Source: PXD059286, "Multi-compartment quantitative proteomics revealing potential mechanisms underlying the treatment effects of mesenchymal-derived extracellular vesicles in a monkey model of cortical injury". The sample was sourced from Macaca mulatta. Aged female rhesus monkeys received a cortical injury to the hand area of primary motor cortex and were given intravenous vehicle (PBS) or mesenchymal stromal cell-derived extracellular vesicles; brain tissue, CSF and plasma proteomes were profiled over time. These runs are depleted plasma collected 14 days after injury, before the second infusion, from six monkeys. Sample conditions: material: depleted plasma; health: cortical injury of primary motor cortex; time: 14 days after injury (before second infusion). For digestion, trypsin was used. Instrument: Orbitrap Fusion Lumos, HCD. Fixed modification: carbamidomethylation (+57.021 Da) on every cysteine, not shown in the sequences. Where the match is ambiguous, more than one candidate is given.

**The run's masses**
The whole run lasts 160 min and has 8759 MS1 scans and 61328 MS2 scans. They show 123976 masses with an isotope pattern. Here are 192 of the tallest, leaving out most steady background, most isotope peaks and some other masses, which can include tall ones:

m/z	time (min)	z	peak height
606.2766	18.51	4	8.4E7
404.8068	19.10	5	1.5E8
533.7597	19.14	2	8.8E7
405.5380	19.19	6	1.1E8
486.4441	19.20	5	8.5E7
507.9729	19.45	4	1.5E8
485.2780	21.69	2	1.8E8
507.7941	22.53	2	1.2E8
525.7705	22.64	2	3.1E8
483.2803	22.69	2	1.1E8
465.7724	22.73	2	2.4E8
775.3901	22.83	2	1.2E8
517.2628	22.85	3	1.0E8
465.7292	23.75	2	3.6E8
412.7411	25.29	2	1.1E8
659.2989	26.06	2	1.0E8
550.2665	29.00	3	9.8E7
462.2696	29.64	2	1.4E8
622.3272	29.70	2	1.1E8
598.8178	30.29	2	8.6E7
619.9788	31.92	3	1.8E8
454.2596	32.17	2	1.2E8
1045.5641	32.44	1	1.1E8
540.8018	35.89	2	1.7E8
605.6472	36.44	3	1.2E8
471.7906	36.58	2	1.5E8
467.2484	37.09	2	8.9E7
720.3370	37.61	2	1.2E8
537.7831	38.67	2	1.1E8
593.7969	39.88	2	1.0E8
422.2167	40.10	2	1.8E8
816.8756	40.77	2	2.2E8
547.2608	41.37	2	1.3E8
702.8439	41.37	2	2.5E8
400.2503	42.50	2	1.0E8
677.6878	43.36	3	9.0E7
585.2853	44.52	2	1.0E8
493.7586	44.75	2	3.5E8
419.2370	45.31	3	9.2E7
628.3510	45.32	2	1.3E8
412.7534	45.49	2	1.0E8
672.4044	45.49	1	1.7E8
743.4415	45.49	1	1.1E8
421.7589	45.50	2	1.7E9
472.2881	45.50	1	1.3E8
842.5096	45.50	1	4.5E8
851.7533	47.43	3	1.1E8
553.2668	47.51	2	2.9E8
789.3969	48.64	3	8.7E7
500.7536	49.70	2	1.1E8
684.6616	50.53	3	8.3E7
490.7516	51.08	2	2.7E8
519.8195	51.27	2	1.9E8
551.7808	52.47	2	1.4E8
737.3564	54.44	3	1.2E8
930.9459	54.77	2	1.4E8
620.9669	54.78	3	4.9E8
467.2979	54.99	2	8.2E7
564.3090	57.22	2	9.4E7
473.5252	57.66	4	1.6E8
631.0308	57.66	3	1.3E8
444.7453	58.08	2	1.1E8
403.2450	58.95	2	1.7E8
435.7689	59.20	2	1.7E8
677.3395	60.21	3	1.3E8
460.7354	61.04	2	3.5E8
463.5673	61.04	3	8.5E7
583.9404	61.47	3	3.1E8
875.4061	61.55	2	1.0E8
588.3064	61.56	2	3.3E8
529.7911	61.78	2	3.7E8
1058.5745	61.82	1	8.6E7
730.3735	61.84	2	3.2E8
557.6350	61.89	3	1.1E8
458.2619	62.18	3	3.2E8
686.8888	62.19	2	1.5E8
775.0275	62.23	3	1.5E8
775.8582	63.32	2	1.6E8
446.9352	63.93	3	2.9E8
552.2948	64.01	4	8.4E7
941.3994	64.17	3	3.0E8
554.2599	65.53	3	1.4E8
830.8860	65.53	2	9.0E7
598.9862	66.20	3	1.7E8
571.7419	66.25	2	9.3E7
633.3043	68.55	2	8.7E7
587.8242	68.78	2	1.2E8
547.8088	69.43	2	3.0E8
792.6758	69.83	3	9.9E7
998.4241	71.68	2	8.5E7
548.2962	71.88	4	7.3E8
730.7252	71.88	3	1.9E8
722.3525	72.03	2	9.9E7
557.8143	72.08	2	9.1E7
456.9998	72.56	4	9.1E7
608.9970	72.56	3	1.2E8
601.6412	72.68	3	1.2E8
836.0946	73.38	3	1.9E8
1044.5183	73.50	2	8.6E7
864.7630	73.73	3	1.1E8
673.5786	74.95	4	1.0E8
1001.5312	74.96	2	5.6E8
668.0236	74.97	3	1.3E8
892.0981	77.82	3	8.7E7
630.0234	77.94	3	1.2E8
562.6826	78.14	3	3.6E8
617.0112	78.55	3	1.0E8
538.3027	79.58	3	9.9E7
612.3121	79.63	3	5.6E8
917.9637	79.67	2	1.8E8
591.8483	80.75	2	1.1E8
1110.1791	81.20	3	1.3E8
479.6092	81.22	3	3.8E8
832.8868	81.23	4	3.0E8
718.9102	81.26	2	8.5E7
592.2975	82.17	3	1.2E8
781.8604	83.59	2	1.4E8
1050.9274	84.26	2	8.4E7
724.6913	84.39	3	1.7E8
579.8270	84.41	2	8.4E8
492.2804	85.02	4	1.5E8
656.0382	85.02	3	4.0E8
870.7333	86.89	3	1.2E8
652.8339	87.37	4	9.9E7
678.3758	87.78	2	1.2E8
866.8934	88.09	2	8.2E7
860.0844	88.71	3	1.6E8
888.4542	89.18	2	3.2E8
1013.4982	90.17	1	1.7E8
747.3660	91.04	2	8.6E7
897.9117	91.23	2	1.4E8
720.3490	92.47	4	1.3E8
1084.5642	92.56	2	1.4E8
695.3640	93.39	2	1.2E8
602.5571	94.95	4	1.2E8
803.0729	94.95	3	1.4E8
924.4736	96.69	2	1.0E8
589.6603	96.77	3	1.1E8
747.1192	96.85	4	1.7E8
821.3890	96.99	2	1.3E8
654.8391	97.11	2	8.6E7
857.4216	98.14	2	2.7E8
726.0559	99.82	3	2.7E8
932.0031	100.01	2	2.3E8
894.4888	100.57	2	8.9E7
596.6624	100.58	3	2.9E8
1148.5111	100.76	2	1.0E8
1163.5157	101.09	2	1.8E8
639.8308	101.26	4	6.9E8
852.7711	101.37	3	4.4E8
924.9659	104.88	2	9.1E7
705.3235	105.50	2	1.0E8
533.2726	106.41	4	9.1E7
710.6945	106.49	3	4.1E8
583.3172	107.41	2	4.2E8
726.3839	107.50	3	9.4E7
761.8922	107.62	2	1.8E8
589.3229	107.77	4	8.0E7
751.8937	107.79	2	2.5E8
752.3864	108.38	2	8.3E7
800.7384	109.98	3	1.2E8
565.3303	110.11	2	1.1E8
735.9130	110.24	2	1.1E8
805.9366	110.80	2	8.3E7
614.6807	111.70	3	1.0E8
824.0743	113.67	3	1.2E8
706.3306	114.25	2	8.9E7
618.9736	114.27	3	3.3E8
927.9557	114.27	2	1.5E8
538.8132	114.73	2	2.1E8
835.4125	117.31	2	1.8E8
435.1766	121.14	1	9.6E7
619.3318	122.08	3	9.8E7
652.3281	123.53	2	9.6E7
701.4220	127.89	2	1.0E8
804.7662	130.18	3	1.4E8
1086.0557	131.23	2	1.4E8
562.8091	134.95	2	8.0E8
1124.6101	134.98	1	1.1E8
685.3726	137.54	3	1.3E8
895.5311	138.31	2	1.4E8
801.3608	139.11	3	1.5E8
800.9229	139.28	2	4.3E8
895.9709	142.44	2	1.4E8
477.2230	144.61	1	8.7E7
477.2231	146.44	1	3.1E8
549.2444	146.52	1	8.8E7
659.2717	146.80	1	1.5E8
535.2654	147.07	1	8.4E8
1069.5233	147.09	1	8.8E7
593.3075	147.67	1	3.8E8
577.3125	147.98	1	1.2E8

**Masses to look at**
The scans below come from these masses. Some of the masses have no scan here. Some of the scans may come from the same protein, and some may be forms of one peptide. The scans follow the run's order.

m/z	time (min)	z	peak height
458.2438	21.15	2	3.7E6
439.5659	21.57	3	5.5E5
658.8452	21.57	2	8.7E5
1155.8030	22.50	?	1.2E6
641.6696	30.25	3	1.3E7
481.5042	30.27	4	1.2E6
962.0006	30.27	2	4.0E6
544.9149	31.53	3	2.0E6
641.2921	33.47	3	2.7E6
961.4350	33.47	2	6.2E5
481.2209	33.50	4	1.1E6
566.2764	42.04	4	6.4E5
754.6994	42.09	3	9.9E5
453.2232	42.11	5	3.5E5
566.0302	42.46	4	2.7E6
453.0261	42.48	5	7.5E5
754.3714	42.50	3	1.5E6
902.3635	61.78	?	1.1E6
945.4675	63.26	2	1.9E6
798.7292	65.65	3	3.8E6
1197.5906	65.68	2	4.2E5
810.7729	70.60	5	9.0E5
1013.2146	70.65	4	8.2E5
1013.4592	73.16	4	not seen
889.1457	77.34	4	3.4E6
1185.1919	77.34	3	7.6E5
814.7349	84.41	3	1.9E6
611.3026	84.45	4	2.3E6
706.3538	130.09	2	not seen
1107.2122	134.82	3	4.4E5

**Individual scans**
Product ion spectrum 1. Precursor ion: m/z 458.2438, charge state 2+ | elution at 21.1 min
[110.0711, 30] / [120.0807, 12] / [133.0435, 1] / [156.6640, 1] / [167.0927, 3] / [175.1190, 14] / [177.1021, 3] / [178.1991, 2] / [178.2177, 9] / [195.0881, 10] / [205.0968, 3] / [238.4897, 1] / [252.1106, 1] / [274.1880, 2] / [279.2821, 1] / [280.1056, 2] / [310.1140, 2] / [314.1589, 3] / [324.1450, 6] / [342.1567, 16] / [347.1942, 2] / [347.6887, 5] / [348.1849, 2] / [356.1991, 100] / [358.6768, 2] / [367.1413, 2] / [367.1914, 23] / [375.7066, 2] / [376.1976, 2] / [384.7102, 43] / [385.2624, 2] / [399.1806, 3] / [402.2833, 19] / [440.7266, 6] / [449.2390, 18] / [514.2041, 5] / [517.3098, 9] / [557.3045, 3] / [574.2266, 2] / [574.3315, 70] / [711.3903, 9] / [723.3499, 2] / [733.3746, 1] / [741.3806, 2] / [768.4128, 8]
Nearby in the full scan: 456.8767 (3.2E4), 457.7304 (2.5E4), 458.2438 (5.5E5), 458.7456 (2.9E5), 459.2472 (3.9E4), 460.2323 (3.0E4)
What each peak is: y1 175.1190; y2 274.1880; y3 402.2833; y4 517.3098; y5 574.3315; y6 711.3903; y6^2+ 356.1991; y7 768.4128; y7^2+ 384.7102; b2 205.0968; b3 342.1567; b4 399.1806; b5 514.2041; y5-NH3 557.3045; y6-H2O^2+ 347.1942; y6-NH3^2+ 347.6887; y7-H2O^2+ 375.7066; y7-NH3^2+ 376.1976; b3-H2O 324.1450; a2 177.1021; a3 314.1589; precursor-H2O^2+ 449.2390; int(GH-CO) 167.0927; int(GH) 195.0881; int(GHG) 252.1106; int(HGD) 310.1140; imm H 110.0711; imm F 120.0807
Peptide: FGHGDKVR (0.99)

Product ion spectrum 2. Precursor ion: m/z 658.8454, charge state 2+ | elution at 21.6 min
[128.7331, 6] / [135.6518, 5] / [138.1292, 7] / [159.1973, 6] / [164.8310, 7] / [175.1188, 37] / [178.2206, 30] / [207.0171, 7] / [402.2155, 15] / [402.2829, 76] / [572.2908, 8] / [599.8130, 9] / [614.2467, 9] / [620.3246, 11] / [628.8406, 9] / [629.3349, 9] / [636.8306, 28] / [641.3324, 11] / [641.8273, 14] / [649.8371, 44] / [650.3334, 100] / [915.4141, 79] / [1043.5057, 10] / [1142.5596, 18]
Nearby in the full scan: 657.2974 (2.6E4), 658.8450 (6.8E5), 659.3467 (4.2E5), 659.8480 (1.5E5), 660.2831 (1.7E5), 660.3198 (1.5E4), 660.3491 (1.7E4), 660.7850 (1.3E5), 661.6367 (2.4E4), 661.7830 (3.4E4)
Compared with scan 1, this peptide measures about 401.20 Da heavier. The peaks in common include scan 1's y1 and y3. Shifted by that mass: that scan's b5 to 915.4141 (b9 here).
What each peak is: y1 175.1188; y3 402.2829; b4 402.2155; b9 915.4141; b10 1043.5057; b11 1142.5596; y11-NH3^2+ 599.8130; precursor-H2O^2+ 649.8371; precursor-NH3^2+ 650.3334
Peptide: TGSRFGHGDKVR (0.90)

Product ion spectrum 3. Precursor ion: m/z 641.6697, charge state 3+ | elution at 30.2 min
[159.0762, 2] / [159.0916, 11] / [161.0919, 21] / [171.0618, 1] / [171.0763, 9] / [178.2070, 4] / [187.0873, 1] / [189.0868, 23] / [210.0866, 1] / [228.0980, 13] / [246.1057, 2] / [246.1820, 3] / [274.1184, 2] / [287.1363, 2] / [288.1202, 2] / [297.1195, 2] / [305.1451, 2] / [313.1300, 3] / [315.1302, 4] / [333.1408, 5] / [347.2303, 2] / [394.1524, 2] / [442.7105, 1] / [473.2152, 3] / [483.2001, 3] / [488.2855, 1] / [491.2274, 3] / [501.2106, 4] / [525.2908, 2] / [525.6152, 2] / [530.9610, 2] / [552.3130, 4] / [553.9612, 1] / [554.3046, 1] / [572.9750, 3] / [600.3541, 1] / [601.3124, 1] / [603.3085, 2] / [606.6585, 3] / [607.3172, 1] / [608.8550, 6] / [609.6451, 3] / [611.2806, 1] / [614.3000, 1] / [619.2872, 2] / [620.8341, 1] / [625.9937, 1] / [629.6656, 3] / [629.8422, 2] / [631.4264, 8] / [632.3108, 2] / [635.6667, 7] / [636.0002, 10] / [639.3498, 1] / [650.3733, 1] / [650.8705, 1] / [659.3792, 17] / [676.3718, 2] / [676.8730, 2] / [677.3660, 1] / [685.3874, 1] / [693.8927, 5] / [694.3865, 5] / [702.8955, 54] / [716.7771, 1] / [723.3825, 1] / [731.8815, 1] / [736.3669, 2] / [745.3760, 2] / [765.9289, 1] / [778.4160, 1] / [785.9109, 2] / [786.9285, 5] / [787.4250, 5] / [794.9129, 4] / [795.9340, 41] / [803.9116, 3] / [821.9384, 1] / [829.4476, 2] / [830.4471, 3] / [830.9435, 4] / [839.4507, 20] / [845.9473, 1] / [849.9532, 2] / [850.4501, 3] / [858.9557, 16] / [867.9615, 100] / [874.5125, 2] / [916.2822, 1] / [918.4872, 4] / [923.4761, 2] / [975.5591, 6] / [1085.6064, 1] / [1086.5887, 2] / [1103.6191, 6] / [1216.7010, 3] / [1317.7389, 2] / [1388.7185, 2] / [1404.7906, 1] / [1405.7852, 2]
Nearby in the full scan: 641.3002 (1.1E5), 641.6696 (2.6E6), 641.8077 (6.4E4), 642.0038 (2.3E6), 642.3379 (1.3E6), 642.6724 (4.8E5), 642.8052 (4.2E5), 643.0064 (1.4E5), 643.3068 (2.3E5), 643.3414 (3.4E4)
What each peak is: y2 246.1820; y3 347.2303; y5 631.4264; y7 874.5125; y8 975.5591; y8^2+ 488.2855; y9 1103.6191; y9^2+ 552.3130; y10 1216.7010; y10^2+ 608.8550; y11 1317.7389; y11^2+ 659.3792; y12 1404.7906; y12^2+ 702.8955; y13^2+ 795.9340; y14^2+ 839.4507; y15^2+ 867.9615; y16^2+ 918.4872; b2 189.0868; b3 246.1057; b4 333.1408; y9-H2O 1085.6064; y9-NH3 1086.5887; y11-H2O^2+ 650.3733; y11-NH3^2+ 650.8705; y12-H2O^2+ 693.8927; y12-NH3^2+ 694.3865; y13-H2O^2+ 786.9285; y13-NH3^2+ 787.4250; y14-H2O^2+ 830.4471; y14-NH3^2+ 830.9435; y15-H2O^2+ 858.9557; b2-H2O 171.0763; b3-H2O 228.0980; b4-H2O 315.1302; b5-H2O 501.2106; a2 161.0919; a4 305.1451; precursor-H2O^3+ 635.6667; precursor-NH3^3+ 636.0002; int(TG) 159.0762; int(SW) 274.1184; imm W 159.0916; y12 isotope 1405.7852
Peptide: STGSWSTLQTQDRKTVK (0.99)

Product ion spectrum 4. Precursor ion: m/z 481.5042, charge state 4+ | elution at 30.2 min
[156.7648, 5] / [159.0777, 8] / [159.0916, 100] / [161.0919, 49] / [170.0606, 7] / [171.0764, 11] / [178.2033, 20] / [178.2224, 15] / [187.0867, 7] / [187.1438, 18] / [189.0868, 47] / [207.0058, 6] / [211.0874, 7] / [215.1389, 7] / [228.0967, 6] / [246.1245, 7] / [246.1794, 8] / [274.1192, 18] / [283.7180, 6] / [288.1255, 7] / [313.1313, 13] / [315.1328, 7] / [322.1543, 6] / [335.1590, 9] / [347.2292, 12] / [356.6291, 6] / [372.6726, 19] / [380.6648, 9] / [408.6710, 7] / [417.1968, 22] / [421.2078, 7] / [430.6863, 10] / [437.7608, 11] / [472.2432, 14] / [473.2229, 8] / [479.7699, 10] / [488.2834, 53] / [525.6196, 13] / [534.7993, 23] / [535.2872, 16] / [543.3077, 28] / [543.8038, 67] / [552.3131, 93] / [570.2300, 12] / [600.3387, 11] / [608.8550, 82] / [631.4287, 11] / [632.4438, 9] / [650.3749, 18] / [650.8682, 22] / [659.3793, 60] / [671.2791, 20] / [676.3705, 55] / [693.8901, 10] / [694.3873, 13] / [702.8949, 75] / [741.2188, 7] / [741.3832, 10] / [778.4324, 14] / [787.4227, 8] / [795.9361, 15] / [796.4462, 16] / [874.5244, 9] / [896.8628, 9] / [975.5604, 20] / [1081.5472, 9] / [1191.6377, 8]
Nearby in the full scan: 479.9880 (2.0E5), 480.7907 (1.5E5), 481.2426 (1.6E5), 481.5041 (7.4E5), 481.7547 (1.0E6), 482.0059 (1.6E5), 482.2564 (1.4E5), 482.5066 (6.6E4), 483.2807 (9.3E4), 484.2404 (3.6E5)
Same neutral mass as scan 3, in a different charge state and at about the same time. The peaks in common include scan 3's y5, y8, y8^2+, y9^2+, y10^2+, y11^2+, y12^2+ and y13^2+.
What each peak is: y2 246.1794; y3 347.2292; y5 631.4287; y7^2+ 437.7608; y8 975.5604; y8^2+ 488.2834; y9^2+ 552.3131; y10^2+ 608.8550; y11^2+ 659.3793; y12^2+ 702.8949; y13^2+ 795.9361; b2 189.0868; y8-NH3^2+ 479.7699; y9-H2O^2+ 543.3077; y9-NH3^2+ 543.8038; y10-NH3^2+ 600.3387; y11-H2O^2+ 650.3749; y11-NH3^2+ 650.8682; y12-H2O^2+ 693.8901; y12-NH3^2+ 694.3873; y13-NH3^2+ 787.4227; b2-H2O 171.0764; b3-H2O 228.0967; b4-H2O 315.1328; a2 161.0919; int(TG) 159.0777; int(TL-CO) 187.1438; int(TL) 215.1389; int(SW-CO) 246.1245; int(SW) 274.1192; imm W 159.0916
Peptide: STGSWSTLQTQDRKTVK (0.99)

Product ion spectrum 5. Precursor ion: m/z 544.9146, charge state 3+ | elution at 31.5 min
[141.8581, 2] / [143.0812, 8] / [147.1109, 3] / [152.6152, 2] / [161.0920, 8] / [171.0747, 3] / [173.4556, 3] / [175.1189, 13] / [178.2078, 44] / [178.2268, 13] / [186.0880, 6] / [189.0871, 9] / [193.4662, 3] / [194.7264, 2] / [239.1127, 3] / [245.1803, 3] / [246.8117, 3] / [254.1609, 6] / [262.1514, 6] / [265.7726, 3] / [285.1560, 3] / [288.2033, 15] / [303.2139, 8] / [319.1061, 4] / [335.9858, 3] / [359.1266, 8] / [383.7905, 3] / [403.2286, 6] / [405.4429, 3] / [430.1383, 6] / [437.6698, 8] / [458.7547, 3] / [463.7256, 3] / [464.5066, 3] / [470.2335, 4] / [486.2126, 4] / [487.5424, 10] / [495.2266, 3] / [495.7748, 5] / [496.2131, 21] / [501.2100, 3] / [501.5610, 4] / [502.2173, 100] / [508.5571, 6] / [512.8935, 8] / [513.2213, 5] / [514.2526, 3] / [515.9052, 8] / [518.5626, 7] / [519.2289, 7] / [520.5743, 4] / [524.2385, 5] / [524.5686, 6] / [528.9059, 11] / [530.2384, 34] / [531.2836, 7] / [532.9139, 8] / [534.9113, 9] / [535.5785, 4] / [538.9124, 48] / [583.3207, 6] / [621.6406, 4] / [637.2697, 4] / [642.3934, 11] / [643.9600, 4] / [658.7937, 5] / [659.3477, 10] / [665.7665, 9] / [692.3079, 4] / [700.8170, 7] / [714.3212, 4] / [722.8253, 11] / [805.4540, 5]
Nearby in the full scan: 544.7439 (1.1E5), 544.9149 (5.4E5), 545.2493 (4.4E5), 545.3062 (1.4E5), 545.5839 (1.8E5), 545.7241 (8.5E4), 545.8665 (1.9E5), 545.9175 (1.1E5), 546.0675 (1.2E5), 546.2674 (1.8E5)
What each peak is: -
Peptide: unidentified

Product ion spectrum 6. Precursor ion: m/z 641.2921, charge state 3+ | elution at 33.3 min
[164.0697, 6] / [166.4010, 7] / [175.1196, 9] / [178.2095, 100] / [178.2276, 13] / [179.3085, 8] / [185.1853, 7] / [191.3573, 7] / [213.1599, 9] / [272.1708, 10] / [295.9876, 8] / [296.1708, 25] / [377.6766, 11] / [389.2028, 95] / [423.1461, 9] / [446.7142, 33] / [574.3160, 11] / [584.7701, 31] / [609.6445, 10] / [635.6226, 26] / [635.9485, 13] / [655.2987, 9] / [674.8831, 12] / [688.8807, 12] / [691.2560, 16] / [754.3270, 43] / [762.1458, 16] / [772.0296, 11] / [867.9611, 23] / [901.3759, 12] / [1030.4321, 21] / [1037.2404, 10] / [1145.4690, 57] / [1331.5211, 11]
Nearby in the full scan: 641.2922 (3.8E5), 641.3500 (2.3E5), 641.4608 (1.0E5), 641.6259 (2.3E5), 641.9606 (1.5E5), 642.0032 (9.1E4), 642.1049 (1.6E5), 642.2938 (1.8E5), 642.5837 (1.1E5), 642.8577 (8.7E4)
What each peak is: y1 175.1196; y2 272.1708; y4^2+ 296.1708; y6^2+ 389.2028; y7^2+ 446.7142; y9^2+ 584.7701; b6 754.3270; b8 1030.4321; b9 1145.4690; b11 1331.5211; y4-NH3 574.3160; precursor-NH3^3+ 635.6226
Peptide: CPRPQDFEN[+0.9840]GEYRPR (0.90)

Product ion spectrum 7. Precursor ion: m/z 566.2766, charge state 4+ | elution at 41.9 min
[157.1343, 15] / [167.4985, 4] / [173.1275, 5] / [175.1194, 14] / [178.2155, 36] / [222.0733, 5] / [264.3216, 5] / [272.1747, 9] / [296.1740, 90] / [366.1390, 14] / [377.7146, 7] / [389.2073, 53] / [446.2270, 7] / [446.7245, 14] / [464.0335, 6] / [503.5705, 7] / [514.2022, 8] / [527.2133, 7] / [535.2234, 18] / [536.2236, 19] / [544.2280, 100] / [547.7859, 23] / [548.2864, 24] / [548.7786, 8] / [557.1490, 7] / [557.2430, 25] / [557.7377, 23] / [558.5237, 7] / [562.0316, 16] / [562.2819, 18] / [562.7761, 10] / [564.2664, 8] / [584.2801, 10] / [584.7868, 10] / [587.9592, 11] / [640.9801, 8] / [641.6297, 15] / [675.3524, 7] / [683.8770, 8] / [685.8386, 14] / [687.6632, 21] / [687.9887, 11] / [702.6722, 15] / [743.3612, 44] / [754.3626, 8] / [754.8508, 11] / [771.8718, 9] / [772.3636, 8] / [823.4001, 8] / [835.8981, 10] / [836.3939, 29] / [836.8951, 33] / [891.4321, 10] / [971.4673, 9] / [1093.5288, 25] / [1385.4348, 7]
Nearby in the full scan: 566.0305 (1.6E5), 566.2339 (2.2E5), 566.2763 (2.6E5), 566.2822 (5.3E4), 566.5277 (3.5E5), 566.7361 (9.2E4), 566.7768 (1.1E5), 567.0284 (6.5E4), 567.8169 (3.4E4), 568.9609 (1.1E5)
Against scan 6, this peptide measures about 340.22 Da heavier. Shared peaks include scan 6's y1, y2, y4^2+, y6^2+ and y7^2+.
What each peak is: y1 175.1194; y2 272.1747; y4^2+ 296.1740; y6^2+ 389.2073; y7^2+ 446.7245; y9^2+ 584.7868; y12^2+ 754.8508; y12^3+ 503.5705; y14^3+ 587.9592; b6^2+ 377.7146; b9^2+ 547.7859; b11^2+ 685.8386; b12^2+ 743.3612; b13^2+ 771.8718; b14^2+ 836.3939; a2 157.1343; precursor-NH3^4+ 562.0316; b9^2+ isotope 548.2864; precursor-NH3^4+ isotope 562.2819; b14^2+ isotope 836.8951
Peptide: AIRCPRPQDFEN[+0.9840]GEYRPR (0.99)

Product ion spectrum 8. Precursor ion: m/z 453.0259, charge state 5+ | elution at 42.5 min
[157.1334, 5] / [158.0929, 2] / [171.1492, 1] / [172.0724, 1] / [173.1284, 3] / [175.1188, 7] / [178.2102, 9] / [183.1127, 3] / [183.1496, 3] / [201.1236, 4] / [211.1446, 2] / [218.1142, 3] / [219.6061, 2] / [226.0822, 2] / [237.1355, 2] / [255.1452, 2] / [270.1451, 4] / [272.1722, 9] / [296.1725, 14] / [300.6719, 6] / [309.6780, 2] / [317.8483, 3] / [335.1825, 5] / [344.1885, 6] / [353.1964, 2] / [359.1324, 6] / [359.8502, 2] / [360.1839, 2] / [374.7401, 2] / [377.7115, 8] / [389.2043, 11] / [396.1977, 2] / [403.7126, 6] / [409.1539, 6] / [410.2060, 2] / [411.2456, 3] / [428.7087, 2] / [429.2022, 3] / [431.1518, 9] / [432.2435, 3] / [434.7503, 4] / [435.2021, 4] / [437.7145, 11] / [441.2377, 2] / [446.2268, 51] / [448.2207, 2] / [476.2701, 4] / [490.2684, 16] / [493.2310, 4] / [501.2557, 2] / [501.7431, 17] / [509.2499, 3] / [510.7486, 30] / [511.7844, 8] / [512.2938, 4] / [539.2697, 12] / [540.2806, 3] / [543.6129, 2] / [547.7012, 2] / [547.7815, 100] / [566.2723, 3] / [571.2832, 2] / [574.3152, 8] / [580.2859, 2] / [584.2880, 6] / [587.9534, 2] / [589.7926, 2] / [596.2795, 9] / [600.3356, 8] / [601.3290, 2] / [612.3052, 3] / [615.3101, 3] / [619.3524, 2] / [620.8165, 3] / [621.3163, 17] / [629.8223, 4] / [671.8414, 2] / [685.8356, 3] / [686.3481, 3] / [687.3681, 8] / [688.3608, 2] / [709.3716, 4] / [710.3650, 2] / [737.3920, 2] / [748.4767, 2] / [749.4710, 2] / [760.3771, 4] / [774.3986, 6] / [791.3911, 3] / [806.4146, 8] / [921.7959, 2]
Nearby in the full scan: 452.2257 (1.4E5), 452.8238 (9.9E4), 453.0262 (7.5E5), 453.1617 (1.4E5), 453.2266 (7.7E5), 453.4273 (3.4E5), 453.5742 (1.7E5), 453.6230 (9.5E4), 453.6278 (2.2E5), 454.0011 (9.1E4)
Against scan 7, this peptide measures about 0.98 Da lighter. Shared peaks include scan 7's b6^2+, b9^2+, b11^2+, y1, y2, y4^2+ and y6^2+. Shifted by that mass, divided by the ion's charge: that scan's y7^2+ to 446.2268, y9^2+ to 584.2880.
What each peak is: y1 175.1188; y2 272.1722; y4^2+ 296.1725; y6^2+ 389.2043; y7^2+ 446.2268; y8^2+ 510.7486; y9^2+ 584.2880; b6^2+ 377.7115; b8^2+ 490.2684; b9^2+ 547.7815; b10^2+ 621.3163; b11^2+ 685.8356; y1-NH3 158.0929; y2-NH3 255.1452; y3-NH3 411.2456; y4-NH3 574.3152; y6-NH3 760.3771; y7-NH3^2+ 437.7145; y8-H2O^2+ 501.7431; b6-NH3 737.3920; b9-NH3^2+ 539.2697; b10-H2O^2+ 612.3052; a2 157.1334; int(NG) 172.0724
Peptide: AIRCPRPQDFENGEYRPR (0.99)

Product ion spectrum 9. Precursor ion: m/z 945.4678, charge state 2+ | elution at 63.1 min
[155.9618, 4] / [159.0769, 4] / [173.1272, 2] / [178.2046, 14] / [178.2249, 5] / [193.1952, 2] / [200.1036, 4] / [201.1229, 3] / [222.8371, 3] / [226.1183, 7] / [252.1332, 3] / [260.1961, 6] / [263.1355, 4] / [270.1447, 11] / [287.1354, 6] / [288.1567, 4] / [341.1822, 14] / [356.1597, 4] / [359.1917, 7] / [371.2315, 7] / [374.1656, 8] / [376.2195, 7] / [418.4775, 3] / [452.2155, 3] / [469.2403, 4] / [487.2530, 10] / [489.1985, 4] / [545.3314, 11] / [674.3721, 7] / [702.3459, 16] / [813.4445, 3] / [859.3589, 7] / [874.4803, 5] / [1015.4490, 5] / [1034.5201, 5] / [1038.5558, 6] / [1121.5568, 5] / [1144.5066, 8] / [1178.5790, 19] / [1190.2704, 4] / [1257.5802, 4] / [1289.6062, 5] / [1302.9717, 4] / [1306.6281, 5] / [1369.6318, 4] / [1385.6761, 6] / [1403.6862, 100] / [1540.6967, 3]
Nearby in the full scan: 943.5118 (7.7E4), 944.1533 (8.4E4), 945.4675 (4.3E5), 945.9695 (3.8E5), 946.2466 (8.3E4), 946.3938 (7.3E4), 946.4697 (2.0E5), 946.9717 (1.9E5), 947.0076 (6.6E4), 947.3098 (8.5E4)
What each peak is: y2 260.1961; y5 545.3314; y6 674.3721; y8 874.4803; y9 1034.5201; y10 1121.5568; y11 1178.5790; y12 1306.6281; y13 1403.6862; y13^2+ 702.3459; b2 201.1229; b3 288.1567; b4 359.1917; b5 487.2530; y3-H2O 371.2315; y12-NH3 1289.6062; y13-H2O 1385.6761; b3-H2O 270.1447; b4-H2O 341.1822; b5-H2O 469.2403; a2 173.1272; int(SA) 159.0769; int(AQ) 200.1036; int(QP) 226.1183; int(SAQ) 287.1354; int(SSAQ) 374.1656
Peptide: LSSAQPQGSCSLEGVEIK (0.99)

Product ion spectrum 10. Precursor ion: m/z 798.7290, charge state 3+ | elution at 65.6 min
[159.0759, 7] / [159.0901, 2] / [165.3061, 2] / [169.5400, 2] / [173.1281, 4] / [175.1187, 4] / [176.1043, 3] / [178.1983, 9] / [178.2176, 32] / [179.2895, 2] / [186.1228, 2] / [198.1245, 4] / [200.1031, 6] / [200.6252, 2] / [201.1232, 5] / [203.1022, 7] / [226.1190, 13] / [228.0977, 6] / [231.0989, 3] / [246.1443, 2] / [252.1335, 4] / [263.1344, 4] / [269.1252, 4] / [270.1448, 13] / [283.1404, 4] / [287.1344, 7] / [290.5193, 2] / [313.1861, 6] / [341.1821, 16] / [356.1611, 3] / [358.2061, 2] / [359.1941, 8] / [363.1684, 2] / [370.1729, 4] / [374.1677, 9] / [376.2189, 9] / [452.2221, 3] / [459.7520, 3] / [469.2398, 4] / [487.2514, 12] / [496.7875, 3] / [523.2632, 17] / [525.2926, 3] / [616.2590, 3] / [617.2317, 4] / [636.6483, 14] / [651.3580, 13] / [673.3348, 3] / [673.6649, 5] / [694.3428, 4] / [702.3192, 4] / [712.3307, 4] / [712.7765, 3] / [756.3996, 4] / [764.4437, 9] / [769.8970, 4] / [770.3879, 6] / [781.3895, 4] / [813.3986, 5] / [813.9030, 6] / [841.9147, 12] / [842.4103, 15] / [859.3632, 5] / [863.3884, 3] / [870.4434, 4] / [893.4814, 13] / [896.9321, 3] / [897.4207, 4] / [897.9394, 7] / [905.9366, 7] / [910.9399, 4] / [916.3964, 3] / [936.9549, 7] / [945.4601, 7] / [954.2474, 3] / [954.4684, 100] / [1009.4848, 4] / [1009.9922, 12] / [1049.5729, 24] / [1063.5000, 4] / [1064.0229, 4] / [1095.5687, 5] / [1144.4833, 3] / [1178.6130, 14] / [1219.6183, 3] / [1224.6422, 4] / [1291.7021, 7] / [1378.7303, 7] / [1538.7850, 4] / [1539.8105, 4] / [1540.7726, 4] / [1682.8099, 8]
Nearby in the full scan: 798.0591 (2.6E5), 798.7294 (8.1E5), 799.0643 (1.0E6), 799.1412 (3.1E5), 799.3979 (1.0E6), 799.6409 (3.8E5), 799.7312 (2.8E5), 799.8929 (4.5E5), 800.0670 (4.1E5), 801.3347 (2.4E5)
Relative to scan 9, this peptide measures about 504.24 Da heavier. The peaks in common include that scan's b2, b4 and b5. Shifted by that mass: scan 9's y2 to 764.4437 (y7 here), y5 to 1049.5729 (y10 here), y6 to 1178.6130 (y11 here), y8 to 1378.7303 (y13 here), y9 to 1538.7850 (y14 here).
What each peak is: y1 175.1187; y5 523.2632; y6 651.3580; y7 764.4437; y8 893.4814; y9^2+ 496.7875; y10 1049.5729; y10^2+ 525.2926; y11 1178.6130; y12 1291.7021; y13 1378.7303; y14 1538.7850; y14^2+ 769.8970; y15^2+ 813.3986; y16 1682.8099; y16^2+ 841.9147; y17^2+ 905.9366; y18^2+ 954.4684; b2 201.1232; b4 359.1941; b5 487.2514; y17-H2O^2+ 896.9321; y17-NH3^2+ 897.4207; y18-H2O^2+ 945.4601; y19-H2O^2+ 1009.4848; y19-NH3^2+ 1009.9922; b3-H2O 270.1448; b4-H2O 341.1821; b5-H2O 469.2398; b7-H2O 694.3428; a2 173.1281; int(SA) 159.0759; int(KG) 186.1228; int(QP-CO) 198.1245; int(AQ) 200.1031; int(QP) 226.1190; int(SAQ-H2O) 269.1252; int(PQG) 283.1404; int(SAQ) 287.1344; int(PQGS) 370.1729; int(SSAQ) 374.1677; int(PQGSCS) 617.2317; y15^2+ isotope 813.9030; y16^2+ isotope 842.4103
Peptide: LSSAQPQGSCSLEGVEIKGGSFR (0.99)

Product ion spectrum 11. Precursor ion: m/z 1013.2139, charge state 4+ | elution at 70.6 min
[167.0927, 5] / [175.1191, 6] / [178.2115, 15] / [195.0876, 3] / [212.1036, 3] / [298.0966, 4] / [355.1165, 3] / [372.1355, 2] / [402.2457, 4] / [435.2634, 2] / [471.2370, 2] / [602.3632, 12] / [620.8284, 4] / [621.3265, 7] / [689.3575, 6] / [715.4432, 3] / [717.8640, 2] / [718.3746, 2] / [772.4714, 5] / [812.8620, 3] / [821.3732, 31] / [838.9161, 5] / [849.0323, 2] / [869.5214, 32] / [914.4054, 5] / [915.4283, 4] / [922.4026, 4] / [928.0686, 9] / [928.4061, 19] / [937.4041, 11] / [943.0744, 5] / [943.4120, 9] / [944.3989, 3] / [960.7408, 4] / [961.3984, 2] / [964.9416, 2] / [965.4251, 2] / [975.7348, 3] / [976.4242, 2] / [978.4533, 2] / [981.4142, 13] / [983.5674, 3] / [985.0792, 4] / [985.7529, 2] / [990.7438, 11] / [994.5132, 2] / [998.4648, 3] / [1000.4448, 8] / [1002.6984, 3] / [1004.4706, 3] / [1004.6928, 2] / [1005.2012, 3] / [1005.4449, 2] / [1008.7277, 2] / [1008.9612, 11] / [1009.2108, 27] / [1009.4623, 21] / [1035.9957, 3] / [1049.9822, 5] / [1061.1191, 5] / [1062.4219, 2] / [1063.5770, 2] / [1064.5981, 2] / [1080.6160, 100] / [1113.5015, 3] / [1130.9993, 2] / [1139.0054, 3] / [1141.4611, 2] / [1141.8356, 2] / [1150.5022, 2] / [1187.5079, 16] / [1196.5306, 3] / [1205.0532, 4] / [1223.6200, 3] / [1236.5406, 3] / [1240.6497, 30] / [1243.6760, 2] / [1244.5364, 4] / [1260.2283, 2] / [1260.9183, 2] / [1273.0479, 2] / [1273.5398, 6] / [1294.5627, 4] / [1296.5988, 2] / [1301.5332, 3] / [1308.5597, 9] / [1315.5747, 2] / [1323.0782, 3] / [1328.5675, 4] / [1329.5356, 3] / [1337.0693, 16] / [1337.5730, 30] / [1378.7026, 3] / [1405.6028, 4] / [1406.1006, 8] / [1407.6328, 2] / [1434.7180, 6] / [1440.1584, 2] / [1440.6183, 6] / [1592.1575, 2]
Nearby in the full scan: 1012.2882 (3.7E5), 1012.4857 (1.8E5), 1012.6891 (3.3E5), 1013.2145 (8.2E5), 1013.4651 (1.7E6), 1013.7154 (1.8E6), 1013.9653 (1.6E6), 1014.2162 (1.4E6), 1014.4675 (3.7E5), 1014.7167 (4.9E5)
What each peak is: y1 175.1191; y4 402.2457; y6 602.3632; y7 715.4432; y8 772.4714; y9 869.5214; y9^2+ 435.2634; y10 983.5674; y11 1080.6160; y12 1240.6497; y12^2+ 620.8284; y13^2+ 689.3575; y14 1434.7180; y14^2+ 717.8640; y17^2+ 838.9161; y24^2+ 1205.0532; b8^2+ 471.2370; b14^2+ 821.3732; b16^2+ 914.4054; b17^2+ 964.9416; b18^2+ 1000.4448; b19^2+ 1049.9822; b21^2+ 1187.5079; b22^2+ 1244.5364; b23^2+ 1273.0479; b23^3+ 849.0323; b24^2+ 1308.5597; b25^2+ 1337.0693; b26^2+ 1405.6028; b26^3+ 937.4041; b27^3+ 990.7438; b29^3+ 1061.1191; y11-NH3 1063.5770; y12-NH3 1223.6200; y24-NH3^2+ 1196.5306; y28-H2O^2+ 1440.6183; b14-NH3^2+ 812.8620; b25-NH3^2+ 1328.5675; precursor-H2O^4+ 1008.7277; precursor-NH3^4+ 1008.9612; int(GH-CO) 167.0927; int(GH) 195.0876; int(PN) 212.1036; int(HC) 298.0966; int(GHC) 355.1165; int(CPN) 372.1355; y12^2+ isotope 621.3265; precursor-NH3^4+ isotope 1009.2108; precursor-NH3^4+ 2nd isotope 1009.4623; b23^2+ isotope 1273.5398; b25^2+ isotope 1337.5730; b26^2+ isotope 1406.1006
Peptide: GSPVRQCRPNGMWDGETAVCDNGAGHCPNPGISLGAVR (0.99)

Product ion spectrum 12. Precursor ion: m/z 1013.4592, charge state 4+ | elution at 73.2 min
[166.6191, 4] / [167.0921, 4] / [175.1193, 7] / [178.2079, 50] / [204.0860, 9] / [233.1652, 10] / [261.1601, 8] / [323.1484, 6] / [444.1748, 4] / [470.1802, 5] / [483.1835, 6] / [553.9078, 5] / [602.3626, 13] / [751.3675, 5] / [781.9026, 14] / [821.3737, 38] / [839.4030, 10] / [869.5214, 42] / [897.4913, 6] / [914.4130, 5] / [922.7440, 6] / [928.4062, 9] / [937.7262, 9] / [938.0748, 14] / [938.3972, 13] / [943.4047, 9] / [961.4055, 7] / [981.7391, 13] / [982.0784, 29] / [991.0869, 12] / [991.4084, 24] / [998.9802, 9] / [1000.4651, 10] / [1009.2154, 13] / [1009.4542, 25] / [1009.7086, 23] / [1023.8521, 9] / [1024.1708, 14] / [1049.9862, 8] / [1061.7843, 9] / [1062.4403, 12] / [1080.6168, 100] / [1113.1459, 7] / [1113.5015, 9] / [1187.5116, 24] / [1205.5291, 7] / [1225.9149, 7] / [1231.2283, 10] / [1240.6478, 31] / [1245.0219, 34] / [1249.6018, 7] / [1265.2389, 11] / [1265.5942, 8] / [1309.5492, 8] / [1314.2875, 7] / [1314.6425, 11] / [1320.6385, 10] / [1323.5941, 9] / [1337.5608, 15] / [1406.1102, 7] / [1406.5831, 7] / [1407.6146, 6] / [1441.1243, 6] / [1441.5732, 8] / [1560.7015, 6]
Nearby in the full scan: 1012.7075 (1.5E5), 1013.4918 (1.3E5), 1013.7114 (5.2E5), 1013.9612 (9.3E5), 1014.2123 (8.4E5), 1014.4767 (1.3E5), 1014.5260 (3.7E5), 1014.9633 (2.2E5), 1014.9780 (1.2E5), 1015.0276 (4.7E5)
Against scan 11, this peptide measures about 0.98 Da heavier. Recurring here: that scan's b18^2+, b19^2+, b21^2+, y1, y6, y9, y11 and y12. Moved by the same mass, divided by the ion's charge: scan 11's b22^2+ to 1245.0219, b25^2+ to 1337.5608, b26^2+ to 1406.1102, b26^3+ to 937.7262, b27^3+ to 991.0869.
What each peak is: y1 175.1193; y6 602.3626; y9 869.5214; y11 1080.6168; y12 1240.6478; y16^2+ 781.9026; y17^2+ 839.4030; y24^2+ 1205.5291; b14^2+ 821.3737; b16^2+ 914.4130; b18^2+ 1000.4651; b19^2+ 1049.9862; b21^2+ 1187.5116; b22^2+ 1245.0219; b25^2+ 1337.5608; b26^2+ 1406.1102; b26^3+ 937.7262; b27^3+ 991.0869; y28-H2O^2+ 1441.1243; b12-NH3 1323.5941; precursor-NH3^4+ 1009.2154; int(GAGH) 323.1484
Peptide: GSPVRQCRPNGMWDGETAVCDN[+0.9840]GAGHCPNPGISLGAVR (0.90)

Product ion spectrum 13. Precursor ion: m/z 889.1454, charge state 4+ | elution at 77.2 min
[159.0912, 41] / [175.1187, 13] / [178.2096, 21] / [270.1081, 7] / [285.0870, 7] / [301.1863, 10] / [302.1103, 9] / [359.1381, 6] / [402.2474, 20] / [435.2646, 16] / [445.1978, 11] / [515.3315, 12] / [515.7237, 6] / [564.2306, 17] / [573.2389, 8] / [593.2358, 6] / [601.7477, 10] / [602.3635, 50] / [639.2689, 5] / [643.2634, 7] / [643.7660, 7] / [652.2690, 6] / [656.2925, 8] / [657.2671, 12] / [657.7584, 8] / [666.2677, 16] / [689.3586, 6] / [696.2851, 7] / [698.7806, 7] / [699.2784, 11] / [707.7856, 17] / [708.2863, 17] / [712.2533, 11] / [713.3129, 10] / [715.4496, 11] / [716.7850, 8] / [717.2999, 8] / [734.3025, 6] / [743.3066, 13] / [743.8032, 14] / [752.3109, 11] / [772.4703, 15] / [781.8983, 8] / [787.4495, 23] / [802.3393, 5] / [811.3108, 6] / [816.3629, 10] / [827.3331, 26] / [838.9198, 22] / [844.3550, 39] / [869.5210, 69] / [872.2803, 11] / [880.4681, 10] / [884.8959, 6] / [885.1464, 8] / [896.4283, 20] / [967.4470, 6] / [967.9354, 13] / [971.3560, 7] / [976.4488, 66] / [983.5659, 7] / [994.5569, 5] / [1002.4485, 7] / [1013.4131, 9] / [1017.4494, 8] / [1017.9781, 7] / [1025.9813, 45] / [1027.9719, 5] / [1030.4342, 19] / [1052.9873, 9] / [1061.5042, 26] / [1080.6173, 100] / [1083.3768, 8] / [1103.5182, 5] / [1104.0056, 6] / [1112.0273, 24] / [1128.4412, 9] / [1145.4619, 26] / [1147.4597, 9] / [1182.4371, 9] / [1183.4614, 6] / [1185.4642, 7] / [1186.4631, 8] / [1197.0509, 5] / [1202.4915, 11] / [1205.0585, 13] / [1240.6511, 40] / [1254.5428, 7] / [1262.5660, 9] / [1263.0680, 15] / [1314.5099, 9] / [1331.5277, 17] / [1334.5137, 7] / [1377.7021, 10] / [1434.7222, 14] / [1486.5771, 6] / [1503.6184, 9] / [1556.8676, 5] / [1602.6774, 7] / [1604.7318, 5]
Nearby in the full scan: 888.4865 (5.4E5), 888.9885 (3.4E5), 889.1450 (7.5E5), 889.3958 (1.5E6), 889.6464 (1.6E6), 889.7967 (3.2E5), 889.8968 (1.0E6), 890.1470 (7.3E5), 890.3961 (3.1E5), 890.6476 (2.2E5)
Compared with scan 11, this peptide measures about 496.27 Da lighter. Recurring here: that scan's y9^2+, y10, y11, y12, y13^2+, y14, y17^2+ and y24^2+. Moved by the same mass, divided by the ion's charge: that scan's b14^2+ to 573.2389 (b9^2+ here), b16^2+ to 666.2677 (b11^2+ here), b18^2+ to 752.3109 (b13^2+ here).
What each peak is: y1 175.1187; y4 402.2474; y5 515.3315; y6 602.3635; y7 715.4496; y8 772.4703; y9 869.5210; y9^2+ 435.2646; y10 983.5659; y11 1080.6173; y12 1240.6511; y13 1377.7021; y13^2+ 689.3586; y14 1434.7222; y16^2+ 781.8983; y17^2+ 838.9198; y18^2+ 896.4283; y19^2+ 976.4488; y20^2+ 1025.9813; y21^2+ 1061.5042; y22^2+ 1112.0273; y24^2+ 1205.0585; y25^2+ 1262.5660; b3 445.1978; b5 656.2925; b6 713.3129; b7 844.3550; b8 1030.4342; b8^2+ 515.7237; b9 1145.4619; b9^2+ 573.2389; b10 1202.4915; b10^2+ 601.7477; b11 1331.5277; b11^2+ 666.2677; b12^2+ 716.7850; b13 1503.6184; b13^2+ 752.3109; b14 1602.6774; y19-H2O^2+ 967.4470; y19-NH3^2+ 967.9354; y21-NH3^2+ 1052.9873; y22-NH3^2+ 1103.5182; b5-NH3 639.2689; b6-NH3 696.2851; b7-NH3 827.3331; b8-NH3 1013.4131; b9-NH3 1128.4412; b9-H2O^2+ 564.2306; b10-NH3 1185.4642; b10-NH3^2+ 593.2358; b11-NH3 1314.5099; b11-H2O^2+ 657.2671; b11-NH3^2+ 657.7584; b12-H2O^2+ 707.7856; b12-NH3^2+ 708.2863; b13-NH3 1486.5771; b13-H2O^2+ 743.3066; b13-NH3^2+ 743.8032; b24-NH3^2+ 1334.5137; a7 816.3629; a8 1002.4485; precursor-NH3^4+ 884.8959; int(WDG) 359.1381; imm W 159.0912; precursor-NH3^4+ isotope 885.1464; b10-NH3 isotope 1186.4631; y25^2+ isotope 1263.0680
Peptide: QCRPNGMWDGETAVCDNGAGHCPNPGISLGAVR (0.99)

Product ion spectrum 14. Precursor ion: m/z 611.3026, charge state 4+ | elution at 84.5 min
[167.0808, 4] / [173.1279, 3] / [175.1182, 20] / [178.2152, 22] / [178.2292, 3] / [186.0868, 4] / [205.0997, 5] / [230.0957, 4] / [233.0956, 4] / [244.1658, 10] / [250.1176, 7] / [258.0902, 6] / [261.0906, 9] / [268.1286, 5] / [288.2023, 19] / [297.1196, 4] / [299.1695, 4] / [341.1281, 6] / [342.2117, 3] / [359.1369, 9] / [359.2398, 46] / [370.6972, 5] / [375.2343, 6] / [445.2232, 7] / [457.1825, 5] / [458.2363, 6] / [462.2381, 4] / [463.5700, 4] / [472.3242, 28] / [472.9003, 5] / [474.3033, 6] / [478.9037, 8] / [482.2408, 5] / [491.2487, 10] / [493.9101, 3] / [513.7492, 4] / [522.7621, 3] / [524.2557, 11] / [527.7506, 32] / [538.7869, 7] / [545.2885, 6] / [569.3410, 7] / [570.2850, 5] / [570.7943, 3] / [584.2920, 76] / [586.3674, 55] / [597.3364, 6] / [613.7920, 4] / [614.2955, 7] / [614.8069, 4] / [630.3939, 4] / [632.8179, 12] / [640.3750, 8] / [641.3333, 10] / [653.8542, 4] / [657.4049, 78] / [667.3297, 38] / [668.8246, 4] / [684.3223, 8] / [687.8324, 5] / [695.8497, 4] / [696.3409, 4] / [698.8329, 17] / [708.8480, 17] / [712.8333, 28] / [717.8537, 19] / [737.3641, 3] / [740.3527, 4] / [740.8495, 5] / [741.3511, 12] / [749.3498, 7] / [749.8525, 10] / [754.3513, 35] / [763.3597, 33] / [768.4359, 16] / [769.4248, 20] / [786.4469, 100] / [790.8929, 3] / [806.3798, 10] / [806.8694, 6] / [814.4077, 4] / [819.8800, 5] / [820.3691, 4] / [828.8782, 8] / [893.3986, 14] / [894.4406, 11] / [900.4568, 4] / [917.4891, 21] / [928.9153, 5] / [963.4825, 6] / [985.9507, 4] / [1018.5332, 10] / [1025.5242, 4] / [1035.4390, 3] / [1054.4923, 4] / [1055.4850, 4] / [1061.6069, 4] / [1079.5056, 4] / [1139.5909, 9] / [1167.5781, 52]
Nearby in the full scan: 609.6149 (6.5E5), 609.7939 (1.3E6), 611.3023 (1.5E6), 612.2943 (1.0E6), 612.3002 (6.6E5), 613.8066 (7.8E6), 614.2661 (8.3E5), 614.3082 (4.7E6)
What each peak is: y1 175.1182; y2 288.2023; y3 359.2398; y4 472.3242; y5 586.3674; y6 657.4049; y7 786.4469; y8 917.4891; y9 1018.5332; b4 457.1825; b6 684.3223; b9 1054.4923; b9^2+ 527.7506; b10 1167.5781; b10^2+ 584.2920; b11^2+ 632.8179; b12^2+ 712.8333; b13^2+ 763.3597; b14^2+ 828.8782; b15^2+ 893.3986; b16^2+ 928.9153; y3-NH3 342.2117; y5-NH3 569.3410; y6-NH3 640.3750; y7-H2O 768.4359; y7-NH3 769.4248; y8-NH3 900.4568; b13-H2O^2+ 754.3513; b14-H2O^2+ 819.8800; b14-NH3^2+ 820.3691; int(AN) 186.0868; int(TM-CO) 205.0997; int(PC-CO) 230.0957; int(TM) 233.0956; int(PC) 258.0902; int(ME) 261.0906; int(ANL) 299.1695; int(PCT-H2O) 341.1281; int(PCT) 359.1369
Peptide: MSTHARPICLPCTMEANLALR (0.99)

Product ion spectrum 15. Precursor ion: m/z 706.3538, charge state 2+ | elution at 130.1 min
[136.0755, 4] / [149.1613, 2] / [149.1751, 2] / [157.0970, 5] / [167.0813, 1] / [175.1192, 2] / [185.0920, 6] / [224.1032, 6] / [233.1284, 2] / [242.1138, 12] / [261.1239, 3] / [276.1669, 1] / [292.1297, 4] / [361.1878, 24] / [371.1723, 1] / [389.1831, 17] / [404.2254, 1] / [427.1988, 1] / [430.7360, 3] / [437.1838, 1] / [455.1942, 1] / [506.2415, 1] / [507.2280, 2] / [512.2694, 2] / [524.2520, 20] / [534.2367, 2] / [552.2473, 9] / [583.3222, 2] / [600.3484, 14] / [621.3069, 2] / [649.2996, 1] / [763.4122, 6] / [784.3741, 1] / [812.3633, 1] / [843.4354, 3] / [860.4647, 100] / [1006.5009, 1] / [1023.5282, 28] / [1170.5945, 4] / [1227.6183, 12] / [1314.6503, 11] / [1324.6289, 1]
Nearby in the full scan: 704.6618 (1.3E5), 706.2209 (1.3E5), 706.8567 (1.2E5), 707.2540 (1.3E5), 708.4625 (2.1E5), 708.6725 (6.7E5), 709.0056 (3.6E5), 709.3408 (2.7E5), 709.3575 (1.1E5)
What each peak is: y1 175.1192; y2 276.1669; y3 404.2254; y5 600.3484; y6 763.4122; y7 860.4647; y7^2+ 430.7360; y8 1023.5282; y8^2+ 512.2694; y9 1170.5945; y10 1227.6183; y11 1314.6503; b2 185.0920; b3 242.1138; b4 389.1831; b5 552.2473; b6 649.2996; b7 812.3633; y5-NH3 583.3222; y7-NH3 843.4354; y8-NH3 1006.5009; b2-H2O 167.0813; b3-H2O 224.1032; b4-H2O 371.1723; b5-H2O 534.2367; a2 157.0970; a4 361.1878; a5 524.2520; a6 621.3069; int(YP-CO) 233.1284; int(YP) 261.1239; int(SGF) 292.1297; int(SGFY) 455.1942; imm Y 136.0755
Peptide: PSGFYPYPVQTR (0.99)

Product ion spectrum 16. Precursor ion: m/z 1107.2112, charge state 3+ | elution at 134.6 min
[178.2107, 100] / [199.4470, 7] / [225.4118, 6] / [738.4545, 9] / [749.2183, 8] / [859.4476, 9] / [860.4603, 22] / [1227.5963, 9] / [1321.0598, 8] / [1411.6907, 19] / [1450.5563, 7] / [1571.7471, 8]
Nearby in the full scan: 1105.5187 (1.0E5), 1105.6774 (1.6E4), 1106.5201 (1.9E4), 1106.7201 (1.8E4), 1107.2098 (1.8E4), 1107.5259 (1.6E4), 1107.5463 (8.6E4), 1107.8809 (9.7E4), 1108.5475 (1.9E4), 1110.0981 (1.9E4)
What each peak is: y7 860.4603; y10 1227.5963; y12 1411.6907; y13 1571.7471
Peptide: GGSFRLLQEGQALEYVCPSGFYPYPVQTR (0.60)

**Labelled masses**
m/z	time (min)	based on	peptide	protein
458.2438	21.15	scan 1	FGHGDKVR	Complement C2 (F6YJW2)
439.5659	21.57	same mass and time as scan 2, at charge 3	TGSRFGHGDKVR	Complement C2 (F6YJW2)
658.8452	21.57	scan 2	TGSRFGHGDKVR	Complement C2 (F6YJW2)
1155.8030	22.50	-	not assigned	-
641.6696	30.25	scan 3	STGSWSTLQTQDRKTVK	Complement C2 (F6YJW2)
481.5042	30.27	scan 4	STGSWSTLQTQDRKTVK	Complement C2 (F6YJW2)
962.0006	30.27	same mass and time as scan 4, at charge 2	STGSWSTLQTQDRKTVK	Complement C2 (F6YJW2)
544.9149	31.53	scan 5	not assigned	-
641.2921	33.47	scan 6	CPRPQDFEN[+0.9840]GEYRPR	Complement C2 (F6YJW2)
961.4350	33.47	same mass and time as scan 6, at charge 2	CPRPQDFEN[+0.9840]GEYRPR	Complement C2 (F6YJW2)
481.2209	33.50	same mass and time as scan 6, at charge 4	CPRPQDFEN[+0.9840]GEYRPR	Complement C2 (F6YJW2)
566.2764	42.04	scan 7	AIRCPRPQDFEN[+0.9840]GEYRPR	Complement C2 (F6YJW2)
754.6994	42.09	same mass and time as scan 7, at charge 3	AIRCPRPQDFEN[+0.9840]GEYRPR	Complement C2 (F6YJW2)
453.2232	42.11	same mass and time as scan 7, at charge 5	AIRCPRPQDFEN[+0.9840]GEYRPR	Complement C2 (F6YJW2)
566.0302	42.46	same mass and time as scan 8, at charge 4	AIRCPRPQDFENGEYRPR	Complement C2 (F6YJW2)
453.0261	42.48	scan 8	AIRCPRPQDFENGEYRPR	Complement C2 (F6YJW2)
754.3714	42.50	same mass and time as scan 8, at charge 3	AIRCPRPQDFENGEYRPR	Complement C2 (F6YJW2)
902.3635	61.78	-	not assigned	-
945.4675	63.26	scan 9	LSSAQPQGSCSLEGVEIK	Complement C2 (F6YJW2)
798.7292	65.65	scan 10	LSSAQPQGSCSLEGVEIKGGSFR	Complement C2 (F6YJW2)
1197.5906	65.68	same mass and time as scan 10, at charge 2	LSSAQPQGSCSLEGVEIKGGSFR	Complement C2 (F6YJW2)
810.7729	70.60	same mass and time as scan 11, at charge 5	GSPVRQCRPNGMWDGETAVCDNGAGHCPNPGISLGAVR	a variant or close relative of Complement C2 (F6YJW2)
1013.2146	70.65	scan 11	GSPVRQCRPNGMWDGETAVCDNGAGHCPNPGISLGAVR	a variant or close relative of Complement C2 (F6YJW2)
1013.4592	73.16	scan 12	GSPVRQCRPNGMWDGETAVCDN[+0.9840]GAGHCPNPGISLGAVR	a variant or close relative of Complement C2 (F6YJW2)
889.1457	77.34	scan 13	QCRPNGMWDGETAVCDNGAGHCPNPGISLGAVR	a variant or close relative of Complement C2 (F6YJW2)
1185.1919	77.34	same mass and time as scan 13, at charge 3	QCRPNGMWDGETAVCDNGAGHCPNPGISLGAVR	a variant or close relative of Complement C2 (F6YJW2)
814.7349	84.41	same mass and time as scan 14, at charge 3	MSTHARPICLPCTMEANLALR	Complement C2 (F6YJW2)
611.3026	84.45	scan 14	MSTHARPICLPCTMEANLALR	Complement C2 (F6YJW2)
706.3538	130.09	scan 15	PSGFYPYPVQTR	Complement C2 (F6YJW2)
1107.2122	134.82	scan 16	GGSFRLLQEGQALEYVCPSGFYPYPVQTR (uncertain)	Complement C2 (F6YJW2), if the peptide is right

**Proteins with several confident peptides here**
- Scans 1, 2, 3, 4, 6, 7, 8, 9, 10, 11, 12, 13, 14 and 15: 11 peptides of Complement C2 (C2, F6YJW2) or of its close relatives. Scan 16 may belong here too.